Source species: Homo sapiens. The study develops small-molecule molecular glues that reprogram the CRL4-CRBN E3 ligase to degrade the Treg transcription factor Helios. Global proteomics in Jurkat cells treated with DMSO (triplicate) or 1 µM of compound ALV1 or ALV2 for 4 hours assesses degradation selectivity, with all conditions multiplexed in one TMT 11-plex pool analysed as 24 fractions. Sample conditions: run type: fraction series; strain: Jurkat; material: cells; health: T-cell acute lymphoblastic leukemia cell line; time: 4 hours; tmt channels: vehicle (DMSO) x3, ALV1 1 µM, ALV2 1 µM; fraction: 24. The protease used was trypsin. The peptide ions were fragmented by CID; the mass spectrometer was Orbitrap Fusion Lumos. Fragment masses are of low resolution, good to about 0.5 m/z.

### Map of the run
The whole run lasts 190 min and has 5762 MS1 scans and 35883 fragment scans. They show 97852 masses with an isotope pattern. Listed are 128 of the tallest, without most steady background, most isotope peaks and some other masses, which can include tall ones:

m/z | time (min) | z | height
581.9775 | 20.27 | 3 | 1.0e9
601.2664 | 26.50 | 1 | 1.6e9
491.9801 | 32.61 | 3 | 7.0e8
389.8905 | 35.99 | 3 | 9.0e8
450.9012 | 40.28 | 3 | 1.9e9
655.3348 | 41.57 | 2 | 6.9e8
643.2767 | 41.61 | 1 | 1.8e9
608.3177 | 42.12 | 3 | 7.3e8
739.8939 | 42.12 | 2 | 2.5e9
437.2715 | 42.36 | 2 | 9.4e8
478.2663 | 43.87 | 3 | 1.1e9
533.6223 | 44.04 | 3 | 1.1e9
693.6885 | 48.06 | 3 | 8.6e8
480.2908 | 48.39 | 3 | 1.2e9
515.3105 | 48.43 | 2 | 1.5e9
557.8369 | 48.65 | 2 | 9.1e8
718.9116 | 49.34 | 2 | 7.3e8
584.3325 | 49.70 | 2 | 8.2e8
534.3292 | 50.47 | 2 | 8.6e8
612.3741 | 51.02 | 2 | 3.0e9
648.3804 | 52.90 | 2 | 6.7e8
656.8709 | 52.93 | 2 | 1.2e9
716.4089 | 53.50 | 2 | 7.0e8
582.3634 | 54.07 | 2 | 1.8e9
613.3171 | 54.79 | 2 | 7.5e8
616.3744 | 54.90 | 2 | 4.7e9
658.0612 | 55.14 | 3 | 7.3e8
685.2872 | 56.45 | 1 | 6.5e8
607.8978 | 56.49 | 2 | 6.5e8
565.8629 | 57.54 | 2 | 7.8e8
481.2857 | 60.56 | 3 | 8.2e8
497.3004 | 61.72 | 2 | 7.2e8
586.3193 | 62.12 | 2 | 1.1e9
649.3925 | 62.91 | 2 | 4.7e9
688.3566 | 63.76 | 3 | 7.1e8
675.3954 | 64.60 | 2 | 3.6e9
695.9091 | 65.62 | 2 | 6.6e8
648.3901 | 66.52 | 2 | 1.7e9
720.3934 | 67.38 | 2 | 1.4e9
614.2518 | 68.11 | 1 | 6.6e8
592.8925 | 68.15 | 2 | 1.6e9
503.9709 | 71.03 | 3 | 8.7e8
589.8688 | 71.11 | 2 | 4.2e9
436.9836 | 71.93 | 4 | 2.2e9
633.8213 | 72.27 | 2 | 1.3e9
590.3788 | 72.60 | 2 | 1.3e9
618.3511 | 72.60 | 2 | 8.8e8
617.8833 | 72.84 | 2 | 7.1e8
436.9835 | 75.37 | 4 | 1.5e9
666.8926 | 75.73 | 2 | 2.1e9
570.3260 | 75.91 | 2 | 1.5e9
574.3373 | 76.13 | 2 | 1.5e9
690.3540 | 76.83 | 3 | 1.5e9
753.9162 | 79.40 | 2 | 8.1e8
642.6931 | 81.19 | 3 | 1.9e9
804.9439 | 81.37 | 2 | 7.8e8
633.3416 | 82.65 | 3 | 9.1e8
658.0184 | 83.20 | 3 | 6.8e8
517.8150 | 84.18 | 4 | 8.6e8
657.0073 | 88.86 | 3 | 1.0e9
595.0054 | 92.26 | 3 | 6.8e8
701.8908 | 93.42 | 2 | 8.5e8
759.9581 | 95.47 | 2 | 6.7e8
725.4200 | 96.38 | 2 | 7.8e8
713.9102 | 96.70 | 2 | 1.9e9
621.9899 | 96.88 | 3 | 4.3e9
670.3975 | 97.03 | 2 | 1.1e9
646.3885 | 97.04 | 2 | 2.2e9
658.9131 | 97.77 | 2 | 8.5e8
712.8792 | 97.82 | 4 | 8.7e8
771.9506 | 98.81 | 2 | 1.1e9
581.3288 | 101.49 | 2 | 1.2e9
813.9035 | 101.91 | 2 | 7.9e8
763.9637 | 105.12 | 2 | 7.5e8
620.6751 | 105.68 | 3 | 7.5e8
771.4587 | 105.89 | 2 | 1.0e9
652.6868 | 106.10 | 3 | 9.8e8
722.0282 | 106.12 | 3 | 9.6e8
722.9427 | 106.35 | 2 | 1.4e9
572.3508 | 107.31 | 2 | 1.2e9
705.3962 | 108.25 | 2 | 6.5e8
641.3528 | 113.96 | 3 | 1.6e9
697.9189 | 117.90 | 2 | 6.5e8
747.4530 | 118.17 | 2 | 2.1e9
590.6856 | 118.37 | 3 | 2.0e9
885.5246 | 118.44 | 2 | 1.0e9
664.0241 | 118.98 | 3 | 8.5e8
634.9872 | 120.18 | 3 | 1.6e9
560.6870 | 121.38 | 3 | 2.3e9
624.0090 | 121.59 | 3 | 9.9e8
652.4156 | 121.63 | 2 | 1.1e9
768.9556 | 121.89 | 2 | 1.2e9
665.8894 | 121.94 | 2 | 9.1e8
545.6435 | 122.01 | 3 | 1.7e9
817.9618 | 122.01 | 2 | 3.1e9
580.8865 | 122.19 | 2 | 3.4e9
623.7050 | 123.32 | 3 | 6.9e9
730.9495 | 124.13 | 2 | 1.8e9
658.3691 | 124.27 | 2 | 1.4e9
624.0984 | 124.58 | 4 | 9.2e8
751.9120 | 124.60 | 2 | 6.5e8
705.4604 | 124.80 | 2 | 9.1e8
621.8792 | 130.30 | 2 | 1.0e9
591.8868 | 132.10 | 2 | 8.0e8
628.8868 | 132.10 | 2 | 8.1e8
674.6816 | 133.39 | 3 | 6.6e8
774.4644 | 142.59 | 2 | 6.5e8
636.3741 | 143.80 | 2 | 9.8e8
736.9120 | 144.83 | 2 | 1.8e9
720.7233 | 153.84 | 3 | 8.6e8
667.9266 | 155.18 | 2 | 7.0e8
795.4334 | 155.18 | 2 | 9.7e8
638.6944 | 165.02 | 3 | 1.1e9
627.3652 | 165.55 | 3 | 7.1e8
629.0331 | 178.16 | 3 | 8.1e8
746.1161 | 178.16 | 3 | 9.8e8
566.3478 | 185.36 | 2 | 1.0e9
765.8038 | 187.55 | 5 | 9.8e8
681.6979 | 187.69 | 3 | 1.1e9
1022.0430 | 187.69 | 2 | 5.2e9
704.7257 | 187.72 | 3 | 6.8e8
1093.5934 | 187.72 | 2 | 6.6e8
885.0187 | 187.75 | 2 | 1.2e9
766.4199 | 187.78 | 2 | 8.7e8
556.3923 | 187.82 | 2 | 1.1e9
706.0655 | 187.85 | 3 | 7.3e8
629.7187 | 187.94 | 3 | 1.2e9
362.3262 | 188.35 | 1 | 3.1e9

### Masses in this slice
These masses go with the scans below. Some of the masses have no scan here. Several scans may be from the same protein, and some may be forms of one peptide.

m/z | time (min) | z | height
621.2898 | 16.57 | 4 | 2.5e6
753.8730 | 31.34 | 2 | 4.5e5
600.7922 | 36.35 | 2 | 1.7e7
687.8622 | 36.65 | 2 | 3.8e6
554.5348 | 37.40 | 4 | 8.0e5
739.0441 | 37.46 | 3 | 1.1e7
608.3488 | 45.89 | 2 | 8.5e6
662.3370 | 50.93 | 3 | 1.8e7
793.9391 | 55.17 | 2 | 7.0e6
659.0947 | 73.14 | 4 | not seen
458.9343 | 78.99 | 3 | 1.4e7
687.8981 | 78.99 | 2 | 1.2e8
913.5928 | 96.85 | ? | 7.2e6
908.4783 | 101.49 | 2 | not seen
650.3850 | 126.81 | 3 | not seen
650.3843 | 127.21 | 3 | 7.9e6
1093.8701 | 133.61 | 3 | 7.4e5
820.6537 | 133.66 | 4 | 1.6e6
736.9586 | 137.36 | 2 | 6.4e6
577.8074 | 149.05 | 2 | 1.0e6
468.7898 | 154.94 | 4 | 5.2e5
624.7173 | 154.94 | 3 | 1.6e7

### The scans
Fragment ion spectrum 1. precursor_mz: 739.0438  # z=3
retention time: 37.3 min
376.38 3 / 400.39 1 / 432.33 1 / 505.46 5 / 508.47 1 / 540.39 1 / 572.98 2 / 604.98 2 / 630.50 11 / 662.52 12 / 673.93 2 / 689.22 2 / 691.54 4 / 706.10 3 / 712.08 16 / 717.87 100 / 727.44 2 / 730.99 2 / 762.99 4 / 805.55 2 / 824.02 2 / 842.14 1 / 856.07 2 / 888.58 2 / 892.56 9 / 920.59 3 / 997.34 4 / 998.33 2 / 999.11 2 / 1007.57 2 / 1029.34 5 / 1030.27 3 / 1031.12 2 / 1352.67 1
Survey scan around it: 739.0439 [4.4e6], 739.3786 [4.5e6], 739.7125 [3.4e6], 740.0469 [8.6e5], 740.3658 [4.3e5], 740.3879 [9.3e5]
Ion assignments:
mz,ion
376.38,y1 +K(+229.16)
505.46,y2 +E
691.54,y3 +W
805.55,y4 +N
892.56,y5 +S
1007.57,y6 +D
1352.67,y9 +SEE
604.98,b6++
662.52,b7++ +D
706.10,b8++ +S
762.99,b9++ +N
856.07,b10++ +W
920.59,b11++ +E
Best match: (+229.16)-K(+229.16)M(+15.99)ESEEDSNWEK(+229.16)
Assignment confidence: 99%
Next best: nothing close
Protein: Golgi phosphoprotein 3-like (GOLPH3L, Q9H4A5)

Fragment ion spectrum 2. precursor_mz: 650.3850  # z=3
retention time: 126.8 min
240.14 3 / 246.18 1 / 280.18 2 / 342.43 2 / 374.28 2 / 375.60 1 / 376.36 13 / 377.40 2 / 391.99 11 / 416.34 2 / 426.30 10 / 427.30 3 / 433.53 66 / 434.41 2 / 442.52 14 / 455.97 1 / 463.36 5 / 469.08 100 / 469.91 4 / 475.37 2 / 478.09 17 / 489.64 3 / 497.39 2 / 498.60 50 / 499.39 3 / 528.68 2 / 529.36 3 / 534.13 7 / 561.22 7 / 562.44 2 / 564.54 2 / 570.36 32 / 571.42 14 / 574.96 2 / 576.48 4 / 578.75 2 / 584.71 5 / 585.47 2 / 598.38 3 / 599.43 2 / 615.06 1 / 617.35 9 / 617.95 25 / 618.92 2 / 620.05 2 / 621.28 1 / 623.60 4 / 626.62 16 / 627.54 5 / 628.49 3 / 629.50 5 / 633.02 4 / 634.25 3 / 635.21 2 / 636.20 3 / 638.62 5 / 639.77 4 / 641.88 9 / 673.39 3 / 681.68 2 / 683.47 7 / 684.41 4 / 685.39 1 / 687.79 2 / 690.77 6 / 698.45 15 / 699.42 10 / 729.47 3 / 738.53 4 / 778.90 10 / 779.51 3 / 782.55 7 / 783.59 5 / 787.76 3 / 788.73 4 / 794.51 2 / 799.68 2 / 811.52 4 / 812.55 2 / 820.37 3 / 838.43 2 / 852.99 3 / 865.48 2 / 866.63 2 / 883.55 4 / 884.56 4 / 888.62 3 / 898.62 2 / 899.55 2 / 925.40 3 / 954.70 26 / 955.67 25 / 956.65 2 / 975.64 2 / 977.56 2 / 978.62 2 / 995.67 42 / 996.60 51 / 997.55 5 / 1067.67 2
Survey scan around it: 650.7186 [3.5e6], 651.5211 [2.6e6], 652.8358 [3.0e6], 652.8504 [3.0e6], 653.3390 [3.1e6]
Ion assignments:
mz,ion
374.28,y3 +QAR
570.36,y5 +PV
698.45,y6 +Q
811.52,y7 +L
995.67,y9 +PS
498.60,y9++
416.34,b2 +(+229.16)-SV
683.47,b5 +PIG
782.55,b6 +V
391.99,b6++
883.55,b7 +T
442.52,b7++
954.70,b8 +A
478.09,b8++
626.62,b11++ +PSL
469.08,b8-H2O++
617.35,b11-H2O++
571.42,y5 isotope
812.55,y7 isotope
Best match: (+229.16)-SVPIGVTAPSLQPVQAR
Assignment confidence: 99%
Next best: nothing close
Protein: Formin-binding protein 4 (FNBP4, Q8N3X1)

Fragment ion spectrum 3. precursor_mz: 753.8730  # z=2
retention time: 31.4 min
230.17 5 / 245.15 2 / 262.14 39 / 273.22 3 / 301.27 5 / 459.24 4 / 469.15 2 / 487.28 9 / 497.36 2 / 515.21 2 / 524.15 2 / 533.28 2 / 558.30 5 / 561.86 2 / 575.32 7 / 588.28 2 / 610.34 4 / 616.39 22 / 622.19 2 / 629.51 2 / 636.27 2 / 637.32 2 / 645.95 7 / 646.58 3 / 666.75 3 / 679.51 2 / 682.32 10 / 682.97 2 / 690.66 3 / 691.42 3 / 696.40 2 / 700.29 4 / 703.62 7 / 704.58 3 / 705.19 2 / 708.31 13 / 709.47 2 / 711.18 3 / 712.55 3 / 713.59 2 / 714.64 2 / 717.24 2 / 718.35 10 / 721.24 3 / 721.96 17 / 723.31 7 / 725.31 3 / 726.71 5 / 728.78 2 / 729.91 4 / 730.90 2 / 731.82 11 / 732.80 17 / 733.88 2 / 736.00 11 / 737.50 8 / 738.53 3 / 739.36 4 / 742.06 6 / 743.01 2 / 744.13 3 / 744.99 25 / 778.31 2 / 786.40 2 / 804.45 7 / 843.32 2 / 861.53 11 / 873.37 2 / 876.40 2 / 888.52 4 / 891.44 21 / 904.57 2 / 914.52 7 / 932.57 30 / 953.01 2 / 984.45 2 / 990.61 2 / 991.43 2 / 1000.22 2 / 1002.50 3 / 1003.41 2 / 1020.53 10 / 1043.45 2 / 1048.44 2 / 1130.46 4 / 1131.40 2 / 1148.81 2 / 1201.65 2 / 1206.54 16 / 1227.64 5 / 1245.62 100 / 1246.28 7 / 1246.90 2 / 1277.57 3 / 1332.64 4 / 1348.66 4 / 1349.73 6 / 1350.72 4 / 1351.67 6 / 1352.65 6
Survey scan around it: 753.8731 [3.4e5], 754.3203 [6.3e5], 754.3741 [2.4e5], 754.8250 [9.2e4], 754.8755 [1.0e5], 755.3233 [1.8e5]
Ion assignments:
mz,ion
262.14,y2 +SR
575.32,y5 +PTD
804.45,y8 +GTA
891.44,y9 +S
1020.53,y10 +E
1206.54,y11 +W
301.27,b1 +(+229.16)-A
487.28,b2 +W
616.39,b3 +E
861.53,b6 +SGT
932.57,b7 +A
1245.62,b10 +PTD
1332.64,b11 +S
558.30,y5-NH3
873.37,y9-H2O
1002.50,y10-H2O
914.52,b7-H2O
1227.64,b10-H2O
273.22,a1
459.24,a2
744.99,precursor-H2O++
Best match: (+229.16)-AWESGTAPTDSR
Assignment confidence: 99%
Next best: nothing close
Protein: Oxysterol-binding protein 1 (OSBP, P22059)

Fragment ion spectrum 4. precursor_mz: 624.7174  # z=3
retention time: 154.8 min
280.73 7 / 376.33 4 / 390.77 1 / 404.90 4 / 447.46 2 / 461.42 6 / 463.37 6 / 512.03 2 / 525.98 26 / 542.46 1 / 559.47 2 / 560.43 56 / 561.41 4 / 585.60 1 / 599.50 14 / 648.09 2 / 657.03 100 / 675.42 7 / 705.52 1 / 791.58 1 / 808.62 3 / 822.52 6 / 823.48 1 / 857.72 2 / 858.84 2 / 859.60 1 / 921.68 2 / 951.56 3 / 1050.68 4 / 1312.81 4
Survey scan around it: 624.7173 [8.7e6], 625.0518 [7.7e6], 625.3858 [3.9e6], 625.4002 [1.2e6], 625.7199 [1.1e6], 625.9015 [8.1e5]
Ion assignments:
mz,ion
376.33,y1 +K(+229.16)
463.37,y2 +S
560.43,y3 +P
280.73,y3++
675.42,y4 +D
822.52,y5 +F
951.56,y6 +E
808.62,b5
404.90,b5++
921.68,b6 +I
461.42,b6++
1050.68,b7 +E
525.98,b7++
599.50,b8++ +F
1312.81,b9 +D
657.03,b9++
561.41,y3 isotope
823.48,y5 isotope
Best match: (+229.16)-RPVLLIEFDPSK(+229.16)
Assignment confidence: 99%
Next best: nothing close
Protein: DNA repair endonuclease XPF (ERCC4, Q92889)

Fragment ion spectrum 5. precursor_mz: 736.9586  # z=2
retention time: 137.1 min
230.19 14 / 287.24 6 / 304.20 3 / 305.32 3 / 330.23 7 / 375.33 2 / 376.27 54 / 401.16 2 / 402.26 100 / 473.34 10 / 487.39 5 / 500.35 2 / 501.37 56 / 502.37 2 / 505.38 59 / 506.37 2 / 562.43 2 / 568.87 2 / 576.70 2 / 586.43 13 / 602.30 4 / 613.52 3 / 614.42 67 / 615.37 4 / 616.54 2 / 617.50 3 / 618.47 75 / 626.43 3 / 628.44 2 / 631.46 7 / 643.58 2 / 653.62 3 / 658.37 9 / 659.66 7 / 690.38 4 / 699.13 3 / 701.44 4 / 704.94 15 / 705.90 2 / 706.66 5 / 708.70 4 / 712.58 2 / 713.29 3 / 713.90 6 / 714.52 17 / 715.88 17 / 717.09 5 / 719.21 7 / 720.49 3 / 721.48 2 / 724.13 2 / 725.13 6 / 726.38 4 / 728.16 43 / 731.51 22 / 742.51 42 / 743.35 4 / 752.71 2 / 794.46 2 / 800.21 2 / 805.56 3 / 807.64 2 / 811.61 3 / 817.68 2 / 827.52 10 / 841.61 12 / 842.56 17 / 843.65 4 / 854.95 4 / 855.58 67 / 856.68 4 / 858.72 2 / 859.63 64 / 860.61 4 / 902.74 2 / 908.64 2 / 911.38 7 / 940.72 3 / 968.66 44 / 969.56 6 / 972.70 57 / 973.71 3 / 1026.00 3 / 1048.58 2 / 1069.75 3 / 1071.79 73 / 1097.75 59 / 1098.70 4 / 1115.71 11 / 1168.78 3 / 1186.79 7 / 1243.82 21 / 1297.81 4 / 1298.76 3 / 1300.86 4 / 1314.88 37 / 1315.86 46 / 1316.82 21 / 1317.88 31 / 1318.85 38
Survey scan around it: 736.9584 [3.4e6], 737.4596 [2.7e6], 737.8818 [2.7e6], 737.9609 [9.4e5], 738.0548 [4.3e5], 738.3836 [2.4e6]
Ion assignments:
mz,ion
376.27,y1 +K(+229.16)
505.38,y2 +E
618.47,y3 +I
731.51,y4 +I
859.63,y5 +Q
972.70,y6 +I
1071.79,y7 +V
1186.79,y8 +D
287.24,b1 +(+229.16)-G
402.26,b2 +D
501.37,b3 +V
614.42,b4 +I
742.51,b5 +Q
855.58,b6 +I
968.66,b7 +I
1097.75,b8 +E
841.61,y5-H2O
842.56,y5-NH3
1168.78,y8-H2O
473.34,a3
586.43,a4
827.52,a6
1069.75,a8
714.52,y4-NH3 or a5
728.16,precursor-H2O++
502.37,b3 isotope
506.37,y2 isotope
615.37,b4 isotope
743.35,b5 isotope
843.65,y5-NH3 isotope
856.68,b6 isotope
860.61,y5 isotope
969.56,b7 isotope
973.71,y6 isotope
1098.70,b8 isotope
Best match: (+229.16)-GDVIQIIEK(+229.16)
Assignment confidence: 99%
Next best: nothing close
Protein: SAM and SH3 domain-containing protein 3 (SASH3, O75995)

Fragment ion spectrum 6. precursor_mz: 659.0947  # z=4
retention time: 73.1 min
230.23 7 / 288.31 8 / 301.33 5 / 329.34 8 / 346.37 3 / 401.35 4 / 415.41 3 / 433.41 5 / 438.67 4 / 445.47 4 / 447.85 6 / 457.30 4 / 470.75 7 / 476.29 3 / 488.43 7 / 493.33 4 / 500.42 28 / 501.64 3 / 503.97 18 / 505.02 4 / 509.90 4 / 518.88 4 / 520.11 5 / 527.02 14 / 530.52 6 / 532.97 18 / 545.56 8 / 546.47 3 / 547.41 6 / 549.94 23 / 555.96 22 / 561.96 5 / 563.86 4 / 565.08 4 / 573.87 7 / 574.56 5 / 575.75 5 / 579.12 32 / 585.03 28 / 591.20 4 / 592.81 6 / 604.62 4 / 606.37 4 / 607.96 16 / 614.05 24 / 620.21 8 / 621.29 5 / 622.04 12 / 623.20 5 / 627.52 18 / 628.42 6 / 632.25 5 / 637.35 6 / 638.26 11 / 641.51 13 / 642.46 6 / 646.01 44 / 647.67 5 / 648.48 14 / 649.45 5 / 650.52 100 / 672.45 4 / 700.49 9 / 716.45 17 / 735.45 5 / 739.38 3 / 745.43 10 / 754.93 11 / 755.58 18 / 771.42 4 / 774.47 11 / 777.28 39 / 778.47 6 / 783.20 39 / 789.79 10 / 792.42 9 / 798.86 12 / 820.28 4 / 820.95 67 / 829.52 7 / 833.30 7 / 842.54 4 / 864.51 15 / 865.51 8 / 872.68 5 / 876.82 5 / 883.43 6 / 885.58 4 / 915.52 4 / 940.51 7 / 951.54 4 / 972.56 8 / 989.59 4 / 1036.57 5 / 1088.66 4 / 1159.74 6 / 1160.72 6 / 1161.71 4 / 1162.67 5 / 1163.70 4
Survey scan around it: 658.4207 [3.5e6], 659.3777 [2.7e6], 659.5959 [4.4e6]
Ion assignments:
mz,ion
288.31,y2 +IR
401.35,y3 +L
488.43,y4 +S
648.48,y5 +C(+57.02)
777.28,y6 +E
864.51,y7 +S
951.54,y8 +S
754.93,b12++
503.97,b12+++
798.86,b13++ +S
532.97,b13+++
783.20,b20+++
638.26,y12-H2O++
649.45,y5 isotope
778.47,y6 isotope
865.51,y7 isotope
Best match: (+229.16)-ELLTHHVSPPPASSSSEC(+57.02)SLIR
Assignment confidence: 99%
Next best: nothing close
Protein: General transcription factor IIH subunit 2 (GTF2H2, Q13888)

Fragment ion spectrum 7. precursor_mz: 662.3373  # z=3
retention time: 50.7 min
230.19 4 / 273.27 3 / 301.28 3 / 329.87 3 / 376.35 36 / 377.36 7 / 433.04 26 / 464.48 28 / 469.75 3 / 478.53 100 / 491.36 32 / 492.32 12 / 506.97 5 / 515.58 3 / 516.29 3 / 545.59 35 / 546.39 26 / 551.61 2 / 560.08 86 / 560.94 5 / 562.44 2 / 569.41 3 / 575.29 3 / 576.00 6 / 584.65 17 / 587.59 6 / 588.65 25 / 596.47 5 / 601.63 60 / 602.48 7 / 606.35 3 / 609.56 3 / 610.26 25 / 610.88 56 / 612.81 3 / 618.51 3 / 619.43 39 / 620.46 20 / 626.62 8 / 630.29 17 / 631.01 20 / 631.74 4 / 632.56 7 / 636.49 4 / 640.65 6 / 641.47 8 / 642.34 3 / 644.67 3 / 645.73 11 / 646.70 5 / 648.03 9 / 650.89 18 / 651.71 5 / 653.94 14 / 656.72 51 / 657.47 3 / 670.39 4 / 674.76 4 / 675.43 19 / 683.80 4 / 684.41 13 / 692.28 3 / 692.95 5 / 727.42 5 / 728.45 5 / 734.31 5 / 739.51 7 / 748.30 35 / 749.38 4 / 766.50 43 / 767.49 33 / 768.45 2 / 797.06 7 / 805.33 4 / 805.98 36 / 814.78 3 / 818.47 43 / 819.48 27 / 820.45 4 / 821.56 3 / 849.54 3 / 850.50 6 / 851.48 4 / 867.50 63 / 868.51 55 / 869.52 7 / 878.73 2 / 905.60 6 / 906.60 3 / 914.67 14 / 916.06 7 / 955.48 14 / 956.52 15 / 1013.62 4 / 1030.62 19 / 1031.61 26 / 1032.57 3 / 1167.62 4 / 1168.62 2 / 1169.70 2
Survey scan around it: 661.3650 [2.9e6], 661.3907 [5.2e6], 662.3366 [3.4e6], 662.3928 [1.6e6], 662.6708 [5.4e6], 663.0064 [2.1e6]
Ion assignments:
mz,ion
376.35,y1 +K(+229.16)
491.36,y2 +D
619.43,y3 +Q
766.50,y4 +F
867.50,y5 +T
1030.62,y6 +Y
1167.62,y7 +H
584.65,y7++
818.47,b5
955.48,b6 +H
478.53,b6++
560.08,b7++ +Y
610.26,b8++ +T
748.30,b10++ +FQ
849.54,y5-H2O
850.50,y5-NH3
656.72,precursor-H2O+++
377.36,y1 isotope
492.32,y2 isotope
620.46,y3 isotope
819.48,b5 isotope
851.48,y5-NH3 isotope
1168.62,y7 isotope
Best match: (+229.16)-NSNIC(+57.02)HYTFQDK(+229.16)
Assignment confidence: 99%
Next best: nothing close
Protein: TRAF-interacting protein with FHA domain-containing protein A (TIFA, Q96CG3)

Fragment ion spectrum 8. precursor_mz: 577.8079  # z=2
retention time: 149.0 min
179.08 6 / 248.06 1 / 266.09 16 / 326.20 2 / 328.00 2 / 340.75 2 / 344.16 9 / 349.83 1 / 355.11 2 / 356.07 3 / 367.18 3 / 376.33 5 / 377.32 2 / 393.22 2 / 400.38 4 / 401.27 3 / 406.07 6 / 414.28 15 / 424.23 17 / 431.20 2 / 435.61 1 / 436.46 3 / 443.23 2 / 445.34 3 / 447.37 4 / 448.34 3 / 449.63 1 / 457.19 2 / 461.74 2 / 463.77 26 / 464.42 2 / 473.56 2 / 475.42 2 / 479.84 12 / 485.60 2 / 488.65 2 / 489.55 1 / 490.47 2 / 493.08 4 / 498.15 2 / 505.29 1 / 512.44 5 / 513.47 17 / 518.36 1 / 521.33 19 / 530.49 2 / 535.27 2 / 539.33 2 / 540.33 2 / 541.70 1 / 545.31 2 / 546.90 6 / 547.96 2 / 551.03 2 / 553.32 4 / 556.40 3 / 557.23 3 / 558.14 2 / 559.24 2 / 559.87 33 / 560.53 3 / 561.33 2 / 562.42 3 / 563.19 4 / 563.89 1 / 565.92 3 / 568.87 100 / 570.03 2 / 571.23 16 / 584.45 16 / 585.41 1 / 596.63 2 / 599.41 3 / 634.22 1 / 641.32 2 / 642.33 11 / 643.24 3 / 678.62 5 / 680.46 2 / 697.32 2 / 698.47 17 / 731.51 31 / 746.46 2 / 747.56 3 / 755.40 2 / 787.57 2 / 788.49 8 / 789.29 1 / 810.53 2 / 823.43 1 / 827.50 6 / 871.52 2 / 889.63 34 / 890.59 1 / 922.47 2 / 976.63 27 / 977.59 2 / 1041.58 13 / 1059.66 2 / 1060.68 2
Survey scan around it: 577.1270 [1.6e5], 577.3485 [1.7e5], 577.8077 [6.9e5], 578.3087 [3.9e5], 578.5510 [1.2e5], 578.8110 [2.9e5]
Ion assignments:
mz,ion
179.08,y1 +C(+57.02)
266.09,y2 +S
367.18,y3 +T
424.23,y4 +G
571.23,y5 +F
642.33,y6 +A
400.38,b2 +(+229.16)-GL
513.47,b3 +L
584.45,b4 +A
731.51,b5 +F
788.49,b6 +G
889.63,b7 +T
976.63,b8 +S
553.32,y5-H2O
568.87,precursor-H2O++
585.41,b4 isotope
643.24,y6 isotope
789.29,b6 isotope
890.59,b7 isotope
977.59,b8 isotope
Best match: (+229.16)-GLLAFGTSC(+57.02)
Assignment confidence: 99%
Next best: nothing close
Protein: Elongator complex protein 2 (ELP2, Q6IA86)

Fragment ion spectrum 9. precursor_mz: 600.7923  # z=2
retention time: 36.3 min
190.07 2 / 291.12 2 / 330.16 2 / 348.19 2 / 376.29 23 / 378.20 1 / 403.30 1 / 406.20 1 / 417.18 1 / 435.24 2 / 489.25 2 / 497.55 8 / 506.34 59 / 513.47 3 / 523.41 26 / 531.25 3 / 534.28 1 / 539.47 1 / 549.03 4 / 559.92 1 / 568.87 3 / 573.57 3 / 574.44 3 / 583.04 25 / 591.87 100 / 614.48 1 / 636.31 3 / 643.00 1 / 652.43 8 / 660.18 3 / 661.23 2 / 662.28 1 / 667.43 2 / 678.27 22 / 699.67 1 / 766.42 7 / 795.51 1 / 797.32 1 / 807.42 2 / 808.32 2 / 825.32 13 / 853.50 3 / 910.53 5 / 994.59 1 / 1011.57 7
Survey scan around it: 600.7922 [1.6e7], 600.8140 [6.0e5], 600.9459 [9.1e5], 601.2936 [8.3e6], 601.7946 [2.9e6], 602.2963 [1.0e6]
Ion assignments:
mz,ion
376.29,y1 +K(+229.16)
523.41,y2 +F
652.43,y3 +E
766.42,y4 +N
853.50,y5 +S
910.53,y6 +G
1011.57,y7 +T
506.34,y7++
190.07,b1 +(+42.01)-M(+15.99)
435.24,b4 +TGS
678.27,b6 +NE
825.32,b7 +F
497.55,y7-H2O++
531.25,b5-H2O
660.18,b6-H2O
807.42,b7-H2O
591.87,precursor-H2O++
Best match: (+42.01)-M(+15.99)TGSNEFK(+229.16)
Assignment confidence: 99%
Next best: nothing close
Protein: Mitotic checkpoint protein BUB3 (BUB3, O43684)

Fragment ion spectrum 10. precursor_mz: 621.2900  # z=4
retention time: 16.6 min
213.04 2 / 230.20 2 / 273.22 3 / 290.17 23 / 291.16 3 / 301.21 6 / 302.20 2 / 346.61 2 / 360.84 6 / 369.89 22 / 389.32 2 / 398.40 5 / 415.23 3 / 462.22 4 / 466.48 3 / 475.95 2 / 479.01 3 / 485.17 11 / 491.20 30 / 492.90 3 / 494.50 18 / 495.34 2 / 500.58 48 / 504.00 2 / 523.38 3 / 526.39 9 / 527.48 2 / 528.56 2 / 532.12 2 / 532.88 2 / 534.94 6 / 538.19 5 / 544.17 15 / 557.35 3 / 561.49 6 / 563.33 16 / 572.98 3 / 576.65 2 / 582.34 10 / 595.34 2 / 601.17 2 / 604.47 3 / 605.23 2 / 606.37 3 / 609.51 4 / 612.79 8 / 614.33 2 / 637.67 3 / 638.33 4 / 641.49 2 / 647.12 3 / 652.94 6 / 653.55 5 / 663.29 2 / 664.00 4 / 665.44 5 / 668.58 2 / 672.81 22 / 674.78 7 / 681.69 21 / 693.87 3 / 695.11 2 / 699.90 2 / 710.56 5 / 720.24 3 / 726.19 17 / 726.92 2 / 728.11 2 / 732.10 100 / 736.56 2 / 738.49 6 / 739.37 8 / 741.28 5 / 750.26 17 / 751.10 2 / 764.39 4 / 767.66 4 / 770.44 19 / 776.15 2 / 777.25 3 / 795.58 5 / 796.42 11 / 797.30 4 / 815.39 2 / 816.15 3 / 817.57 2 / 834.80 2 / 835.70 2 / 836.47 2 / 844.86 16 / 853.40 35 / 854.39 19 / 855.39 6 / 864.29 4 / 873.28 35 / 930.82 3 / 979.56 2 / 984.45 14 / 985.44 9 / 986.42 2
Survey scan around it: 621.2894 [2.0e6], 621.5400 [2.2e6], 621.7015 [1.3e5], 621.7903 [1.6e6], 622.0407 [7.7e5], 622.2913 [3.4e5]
Ion assignments: no assignments
Best match: unknown

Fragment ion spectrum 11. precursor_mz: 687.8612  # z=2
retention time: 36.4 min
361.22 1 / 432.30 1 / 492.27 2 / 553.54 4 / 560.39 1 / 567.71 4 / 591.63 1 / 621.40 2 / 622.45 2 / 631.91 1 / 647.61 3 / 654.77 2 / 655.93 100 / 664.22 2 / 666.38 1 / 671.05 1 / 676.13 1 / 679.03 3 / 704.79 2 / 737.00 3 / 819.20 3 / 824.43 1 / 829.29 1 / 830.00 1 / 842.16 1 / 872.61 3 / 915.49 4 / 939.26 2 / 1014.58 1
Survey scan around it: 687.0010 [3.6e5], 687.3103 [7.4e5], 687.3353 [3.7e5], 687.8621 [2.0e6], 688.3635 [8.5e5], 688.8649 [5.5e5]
Ion assignments:
mz,ion
679.03,precursor-H2O++
Best match: (+229.16)-MAQEYM(+15.99)K(+229.16)
Assignment confidence: 90%
Next best: nothing close
Protein: Mitogen-activated protein kinase kinase kinase 7 (MAP3K7, O43318)

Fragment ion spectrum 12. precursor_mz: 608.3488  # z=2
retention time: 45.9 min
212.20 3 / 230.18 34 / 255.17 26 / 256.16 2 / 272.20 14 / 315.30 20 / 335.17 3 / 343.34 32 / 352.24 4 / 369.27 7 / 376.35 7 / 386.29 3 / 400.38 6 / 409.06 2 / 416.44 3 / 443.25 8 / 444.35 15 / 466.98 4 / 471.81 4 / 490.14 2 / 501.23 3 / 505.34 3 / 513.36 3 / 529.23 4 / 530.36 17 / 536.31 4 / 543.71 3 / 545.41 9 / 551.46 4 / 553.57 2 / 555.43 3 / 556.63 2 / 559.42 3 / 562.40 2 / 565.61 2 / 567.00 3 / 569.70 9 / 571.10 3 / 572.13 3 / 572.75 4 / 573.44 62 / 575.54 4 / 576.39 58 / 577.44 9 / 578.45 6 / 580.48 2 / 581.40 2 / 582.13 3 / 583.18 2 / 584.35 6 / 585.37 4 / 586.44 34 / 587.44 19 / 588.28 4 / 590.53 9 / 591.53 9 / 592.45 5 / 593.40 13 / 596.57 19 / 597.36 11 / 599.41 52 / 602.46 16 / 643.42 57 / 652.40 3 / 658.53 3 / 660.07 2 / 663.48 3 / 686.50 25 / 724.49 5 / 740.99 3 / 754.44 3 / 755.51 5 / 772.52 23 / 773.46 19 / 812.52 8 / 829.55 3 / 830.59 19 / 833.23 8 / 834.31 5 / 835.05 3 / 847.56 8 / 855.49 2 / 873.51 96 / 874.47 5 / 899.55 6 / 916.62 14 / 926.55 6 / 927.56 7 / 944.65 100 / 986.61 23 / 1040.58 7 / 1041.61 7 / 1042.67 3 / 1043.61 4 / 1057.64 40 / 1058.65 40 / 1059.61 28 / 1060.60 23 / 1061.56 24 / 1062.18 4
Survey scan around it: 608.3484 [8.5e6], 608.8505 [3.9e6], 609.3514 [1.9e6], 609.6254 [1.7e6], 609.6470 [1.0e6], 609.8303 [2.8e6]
Ion assignments:
mz,ion
272.20,y2 +PR
386.29,y3 +N
443.25,y4 +G
530.36,y5 +S
643.42,y6 +L
772.52,y7 +E
873.51,y8 +T
343.34,b1 +(+229.16)-L
444.35,b2 +T
573.44,b3 +E
686.50,b4 +L
830.59,b6 +SG
944.65,b7 +N
1041.61,b8 +P
255.17,y2-NH3
369.27,y3-NH3
513.36,y5-NH3
754.44,y7-H2O
855.49,y8-H2O
555.43,b3-H2O
812.52,b6-H2O
926.55,b7-H2O
927.56,b7-NH3
315.30,a1
416.44,a2
545.41,a3
658.53,a4
916.62,a7
599.41,precursor-H2O++
874.47,y8 isotope
1042.67,b8 isotope
Best match: (+229.16)-LTELSGNPR
Assignment confidence: 99%
Next best: nothing close
Protein: General transcription factor IIH subunit 2 (GTF2H2, Q13888) (or a close relative)

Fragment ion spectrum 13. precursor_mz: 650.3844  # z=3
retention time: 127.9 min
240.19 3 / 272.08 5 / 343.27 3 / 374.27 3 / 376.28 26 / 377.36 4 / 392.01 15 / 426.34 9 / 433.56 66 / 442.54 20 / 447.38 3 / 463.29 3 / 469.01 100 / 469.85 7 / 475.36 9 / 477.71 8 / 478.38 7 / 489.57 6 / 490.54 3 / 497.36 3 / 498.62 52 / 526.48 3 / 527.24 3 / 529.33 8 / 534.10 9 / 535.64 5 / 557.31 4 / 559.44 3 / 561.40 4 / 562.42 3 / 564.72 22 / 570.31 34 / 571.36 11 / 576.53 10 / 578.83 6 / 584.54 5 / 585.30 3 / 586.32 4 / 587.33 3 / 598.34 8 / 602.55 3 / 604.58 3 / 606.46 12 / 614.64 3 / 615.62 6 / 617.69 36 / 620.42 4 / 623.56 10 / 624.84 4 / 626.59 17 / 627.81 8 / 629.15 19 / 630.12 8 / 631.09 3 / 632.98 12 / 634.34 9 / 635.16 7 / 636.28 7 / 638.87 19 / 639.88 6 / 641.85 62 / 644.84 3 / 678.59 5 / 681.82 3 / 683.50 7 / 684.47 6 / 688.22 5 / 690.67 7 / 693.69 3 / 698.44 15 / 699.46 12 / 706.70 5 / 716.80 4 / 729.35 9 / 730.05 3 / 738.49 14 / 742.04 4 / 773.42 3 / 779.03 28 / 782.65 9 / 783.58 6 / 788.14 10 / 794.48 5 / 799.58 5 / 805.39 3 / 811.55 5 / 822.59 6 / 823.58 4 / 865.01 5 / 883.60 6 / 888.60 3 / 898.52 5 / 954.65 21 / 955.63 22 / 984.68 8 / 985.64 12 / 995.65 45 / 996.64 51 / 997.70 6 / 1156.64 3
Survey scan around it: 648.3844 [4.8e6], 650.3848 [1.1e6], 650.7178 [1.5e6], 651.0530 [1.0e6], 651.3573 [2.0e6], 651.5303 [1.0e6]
The same precursor as scan 2. The peaks in common include scan 2's b7++, b8, y3, y5, y6, y7, y9 and y9++.
Ion assignments:
mz,ion
374.27,y3 +QAR
570.31,y5 +PV
698.44,y6 +Q
811.55,y7 +L
898.52,y8 +S
995.65,y9 +P
498.62,y9++
534.10,y10++ +A
634.34,y12++ +VT
683.50,b5
782.65,b6 +V
392.01,b6++
883.60,b7 +T
442.54,b7++
954.65,b8 +A
794.48,y7-NH3
469.01,b8-H2O++
617.69,b11-H2O++
626.59,b11++ or b4
571.36,y5 isotope
Best match: (+229.16)-SVPIGVTAPSLQPVQAR
Assignment confidence: 99%
Next best: nothing close
Protein: Formin-binding protein 4 (FNBP4, Q8N3X1)

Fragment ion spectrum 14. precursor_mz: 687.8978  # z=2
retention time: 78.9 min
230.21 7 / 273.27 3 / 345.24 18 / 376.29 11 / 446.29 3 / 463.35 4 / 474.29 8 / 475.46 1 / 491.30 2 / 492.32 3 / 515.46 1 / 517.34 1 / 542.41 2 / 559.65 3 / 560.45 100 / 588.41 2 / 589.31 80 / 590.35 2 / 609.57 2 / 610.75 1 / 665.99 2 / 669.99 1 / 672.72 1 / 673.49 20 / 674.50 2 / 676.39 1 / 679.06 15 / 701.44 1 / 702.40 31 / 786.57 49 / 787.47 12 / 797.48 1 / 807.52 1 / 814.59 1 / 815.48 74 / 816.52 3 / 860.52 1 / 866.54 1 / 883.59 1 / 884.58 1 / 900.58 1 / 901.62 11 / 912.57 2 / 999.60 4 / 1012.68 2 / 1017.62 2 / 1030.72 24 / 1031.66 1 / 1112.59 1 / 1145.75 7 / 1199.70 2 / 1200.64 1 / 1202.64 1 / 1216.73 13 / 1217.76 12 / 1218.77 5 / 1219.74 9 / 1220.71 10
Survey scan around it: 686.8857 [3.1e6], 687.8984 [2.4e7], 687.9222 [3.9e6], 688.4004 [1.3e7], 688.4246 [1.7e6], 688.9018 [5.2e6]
Ion assignments:
mz,ion
376.29,y1 +K(+229.16)
463.35,y2 +S
560.45,y3 +P
673.49,y4 +L
786.57,y5 +L
901.62,y6 +D
1030.72,y7 +E
345.24,b1 +(+229.16)-D
474.29,b2 +E
589.31,b3 +D
702.40,b4 +L
815.48,b5 +L
912.57,b6 +P
999.60,b7 +S
542.41,y3-H2O
679.06,precursor-H2O++
475.46,b2 isotope
590.35,b3 isotope
787.47,y5 isotope
816.52,b5 isotope
1031.66,y7 isotope
Best match: (+229.16)-DEDLLPSK(+229.16)
Assignment confidence: 99%
Next best: nothing close
Protein: Leucine carboxyl methyltransferase 1 (LCMT1, Q9UIC8)

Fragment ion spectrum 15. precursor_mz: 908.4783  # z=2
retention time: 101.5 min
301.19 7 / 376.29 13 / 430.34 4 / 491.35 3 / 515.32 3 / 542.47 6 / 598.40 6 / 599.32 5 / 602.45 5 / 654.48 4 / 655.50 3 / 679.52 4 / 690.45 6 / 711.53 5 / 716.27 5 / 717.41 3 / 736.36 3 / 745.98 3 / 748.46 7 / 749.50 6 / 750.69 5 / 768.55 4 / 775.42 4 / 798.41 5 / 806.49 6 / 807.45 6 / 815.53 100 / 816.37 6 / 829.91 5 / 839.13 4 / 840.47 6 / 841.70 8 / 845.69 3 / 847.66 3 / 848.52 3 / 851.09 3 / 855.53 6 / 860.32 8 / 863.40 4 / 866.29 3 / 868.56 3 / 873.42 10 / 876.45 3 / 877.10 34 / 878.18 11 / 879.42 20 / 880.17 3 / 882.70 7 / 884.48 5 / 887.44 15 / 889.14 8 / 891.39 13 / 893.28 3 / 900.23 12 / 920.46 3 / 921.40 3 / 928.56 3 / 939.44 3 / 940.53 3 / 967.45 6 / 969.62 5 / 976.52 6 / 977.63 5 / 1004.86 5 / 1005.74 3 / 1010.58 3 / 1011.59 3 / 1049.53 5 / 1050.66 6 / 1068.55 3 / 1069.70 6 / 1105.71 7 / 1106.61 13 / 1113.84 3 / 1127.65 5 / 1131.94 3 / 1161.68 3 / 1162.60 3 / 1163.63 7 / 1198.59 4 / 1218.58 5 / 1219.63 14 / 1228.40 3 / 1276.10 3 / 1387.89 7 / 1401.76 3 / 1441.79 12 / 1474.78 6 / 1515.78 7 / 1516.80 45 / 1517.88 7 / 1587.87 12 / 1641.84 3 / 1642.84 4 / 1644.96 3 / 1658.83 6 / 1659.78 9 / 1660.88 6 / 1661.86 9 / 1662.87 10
Ion assignments:
mz,ion
748.46,y6
877.10,y7 +E
976.52,y8 +V
1105.71,y9 +E
1218.58,y10 +L
1515.78,y13 +PAE
301.19,b1 +(+229.16)-A
598.40,b4 +PAE
711.53,b5 +L
840.47,b6 +E
939.44,b7 +V
1068.55,b8 +E
1641.84,b13
1401.76,y12-NH3
1050.66,b8-H2O
878.18,y7 isotope
977.63,y8 isotope
Best match: (+229.16)-APAELEVEC(+57.02)ATQLR
Assignment confidence: 90%
Next best: nothing close
Protein: Phorbol-12-myristate-13-acetate-induced protein 1 (PMAIP1, Q13794)

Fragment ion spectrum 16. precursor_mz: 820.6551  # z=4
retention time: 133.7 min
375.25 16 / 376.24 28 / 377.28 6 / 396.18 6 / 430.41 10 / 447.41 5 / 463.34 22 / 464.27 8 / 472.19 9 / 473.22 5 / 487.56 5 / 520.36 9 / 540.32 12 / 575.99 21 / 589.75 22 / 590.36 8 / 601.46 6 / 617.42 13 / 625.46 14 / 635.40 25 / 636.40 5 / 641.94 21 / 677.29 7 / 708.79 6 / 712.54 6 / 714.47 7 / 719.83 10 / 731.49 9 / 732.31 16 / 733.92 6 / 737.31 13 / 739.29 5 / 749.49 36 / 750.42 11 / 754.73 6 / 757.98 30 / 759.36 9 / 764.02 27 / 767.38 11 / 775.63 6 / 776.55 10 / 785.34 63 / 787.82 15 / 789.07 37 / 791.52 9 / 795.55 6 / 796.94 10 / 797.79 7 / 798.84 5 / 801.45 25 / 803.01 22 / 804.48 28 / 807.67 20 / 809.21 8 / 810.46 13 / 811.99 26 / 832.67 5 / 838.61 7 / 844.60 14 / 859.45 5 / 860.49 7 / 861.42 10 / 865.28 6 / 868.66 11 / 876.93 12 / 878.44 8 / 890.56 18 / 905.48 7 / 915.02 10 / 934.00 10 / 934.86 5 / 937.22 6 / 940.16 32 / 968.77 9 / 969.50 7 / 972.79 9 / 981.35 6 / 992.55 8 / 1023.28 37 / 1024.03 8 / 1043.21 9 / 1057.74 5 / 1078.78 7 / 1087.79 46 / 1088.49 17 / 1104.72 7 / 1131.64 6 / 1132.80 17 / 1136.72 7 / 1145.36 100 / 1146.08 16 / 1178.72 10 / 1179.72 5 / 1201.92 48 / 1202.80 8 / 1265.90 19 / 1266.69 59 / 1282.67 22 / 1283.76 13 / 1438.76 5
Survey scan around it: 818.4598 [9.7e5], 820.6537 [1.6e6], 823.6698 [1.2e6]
Ion assignments:
mz,ion
376.24,y1 +K(+229.16)
463.34,y2 +S
520.36,y3 +G
635.40,y4 +N(+0.98)
749.49,y5 +N
375.25,y5++
878.44,y6 +E
472.19,b2 +(+229.16)-LE
890.56,b6
776.55,b13++
868.66,b15++ +IA
972.79,b17++ +HA
1023.28,b18++ +T
1087.79,b19++ +E
1201.92,b21++ +DL
617.42,y4-H2O
860.49,y6-H2O
861.42,y6-NH3
1131.64,b9-H2O
767.38,b13-H2O++
859.45,b15-H2O++
1145.36,y20++ or b20++
377.28,y1 isotope
464.27,y2 isotope
636.40,y4 isotope
750.42,y5 isotope
Best match: (+229.16)-LESPSFTGTGDTEIAHATEDLENN(+0.98)GSK(+229.16)
Assignment confidence: 95%
Next best: nothing close
Protein: RNA cytosine C(5)-methyltransferase NSUN2 (NSUN2, Q08J23)

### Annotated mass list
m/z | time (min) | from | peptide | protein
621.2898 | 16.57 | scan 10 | unlabelled | -
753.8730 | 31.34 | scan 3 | (+229.16)-AWESGTAPTDSR | OSBP
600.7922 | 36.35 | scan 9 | (+42.01)-M(+15.99)TGSNEFK(+229.16) | BUB3
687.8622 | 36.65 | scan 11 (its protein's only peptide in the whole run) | (+229.16)-MAQEYM(+15.99)K(+229.16) | MAP3K7 (rests on one peptide)
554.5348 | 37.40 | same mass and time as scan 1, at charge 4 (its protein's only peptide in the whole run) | (+229.16)-K(+229.16)M(+15.99)ESEEDSNWEK(+229.16) | GOLPH3L (rests on one peptide)
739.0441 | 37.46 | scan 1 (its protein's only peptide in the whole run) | (+229.16)-K(+229.16)M(+15.99)ESEEDSNWEK(+229.16) | GOLPH3L (rests on one peptide)
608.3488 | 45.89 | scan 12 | (+229.16)-LTELSGNPR | GTF2H2 (or a close relative)
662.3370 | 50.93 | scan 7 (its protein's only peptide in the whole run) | (+229.16)-NSNIC(+57.02)HYTFQDK(+229.16) | TIFA (rests on one peptide)
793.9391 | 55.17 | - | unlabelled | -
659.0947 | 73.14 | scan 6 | (+229.16)-ELLTHHVSPPPASSSSEC(+57.02)SLIR | GTF2H2
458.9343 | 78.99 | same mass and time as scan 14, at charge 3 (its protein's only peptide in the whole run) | (+229.16)-DEDLLPSK(+229.16) | LCMT1 (rests on one peptide)
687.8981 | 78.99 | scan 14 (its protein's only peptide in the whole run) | (+229.16)-DEDLLPSK(+229.16) | LCMT1 (rests on one peptide)
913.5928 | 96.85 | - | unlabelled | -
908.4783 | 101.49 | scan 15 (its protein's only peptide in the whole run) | (+229.16)-APAELEVEC(+57.02)ATQLR | PMAIP1 (rests on one peptide)
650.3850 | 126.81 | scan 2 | (+229.16)-SVPIGVTAPSLQPVQAR | FNBP4
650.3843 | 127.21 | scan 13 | (+229.16)-SVPIGVTAPSLQPVQAR | FNBP4
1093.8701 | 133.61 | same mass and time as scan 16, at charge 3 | (+229.16)-LESPSFTGTGDTEIAHATEDLENN(+0.98)GSK(+229.16) | NSUN2
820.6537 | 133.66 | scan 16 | (+229.16)-LESPSFTGTGDTEIAHATEDLENN(+0.98)GSK(+229.16) | NSUN2
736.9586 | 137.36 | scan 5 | (+229.16)-GDVIQIIEK(+229.16) | SASH3
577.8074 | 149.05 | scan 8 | (+229.16)-GLLAFGTSC(+57.02) | ELP2
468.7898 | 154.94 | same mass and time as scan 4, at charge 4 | (+229.16)-RPVLLIEFDPSK(+229.16) | ERCC4
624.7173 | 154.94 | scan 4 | (+229.16)-RPVLLIEFDPSK(+229.16) | ERCC4

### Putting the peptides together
- Scans 6 and 12: 2 peptides of General transcription factor IIH subunit 2 (GTF2H2, Q13888). These scans cover residues 117-125 and 230-251 of its 395 residues. 1 of the peptides could also come from a close relative.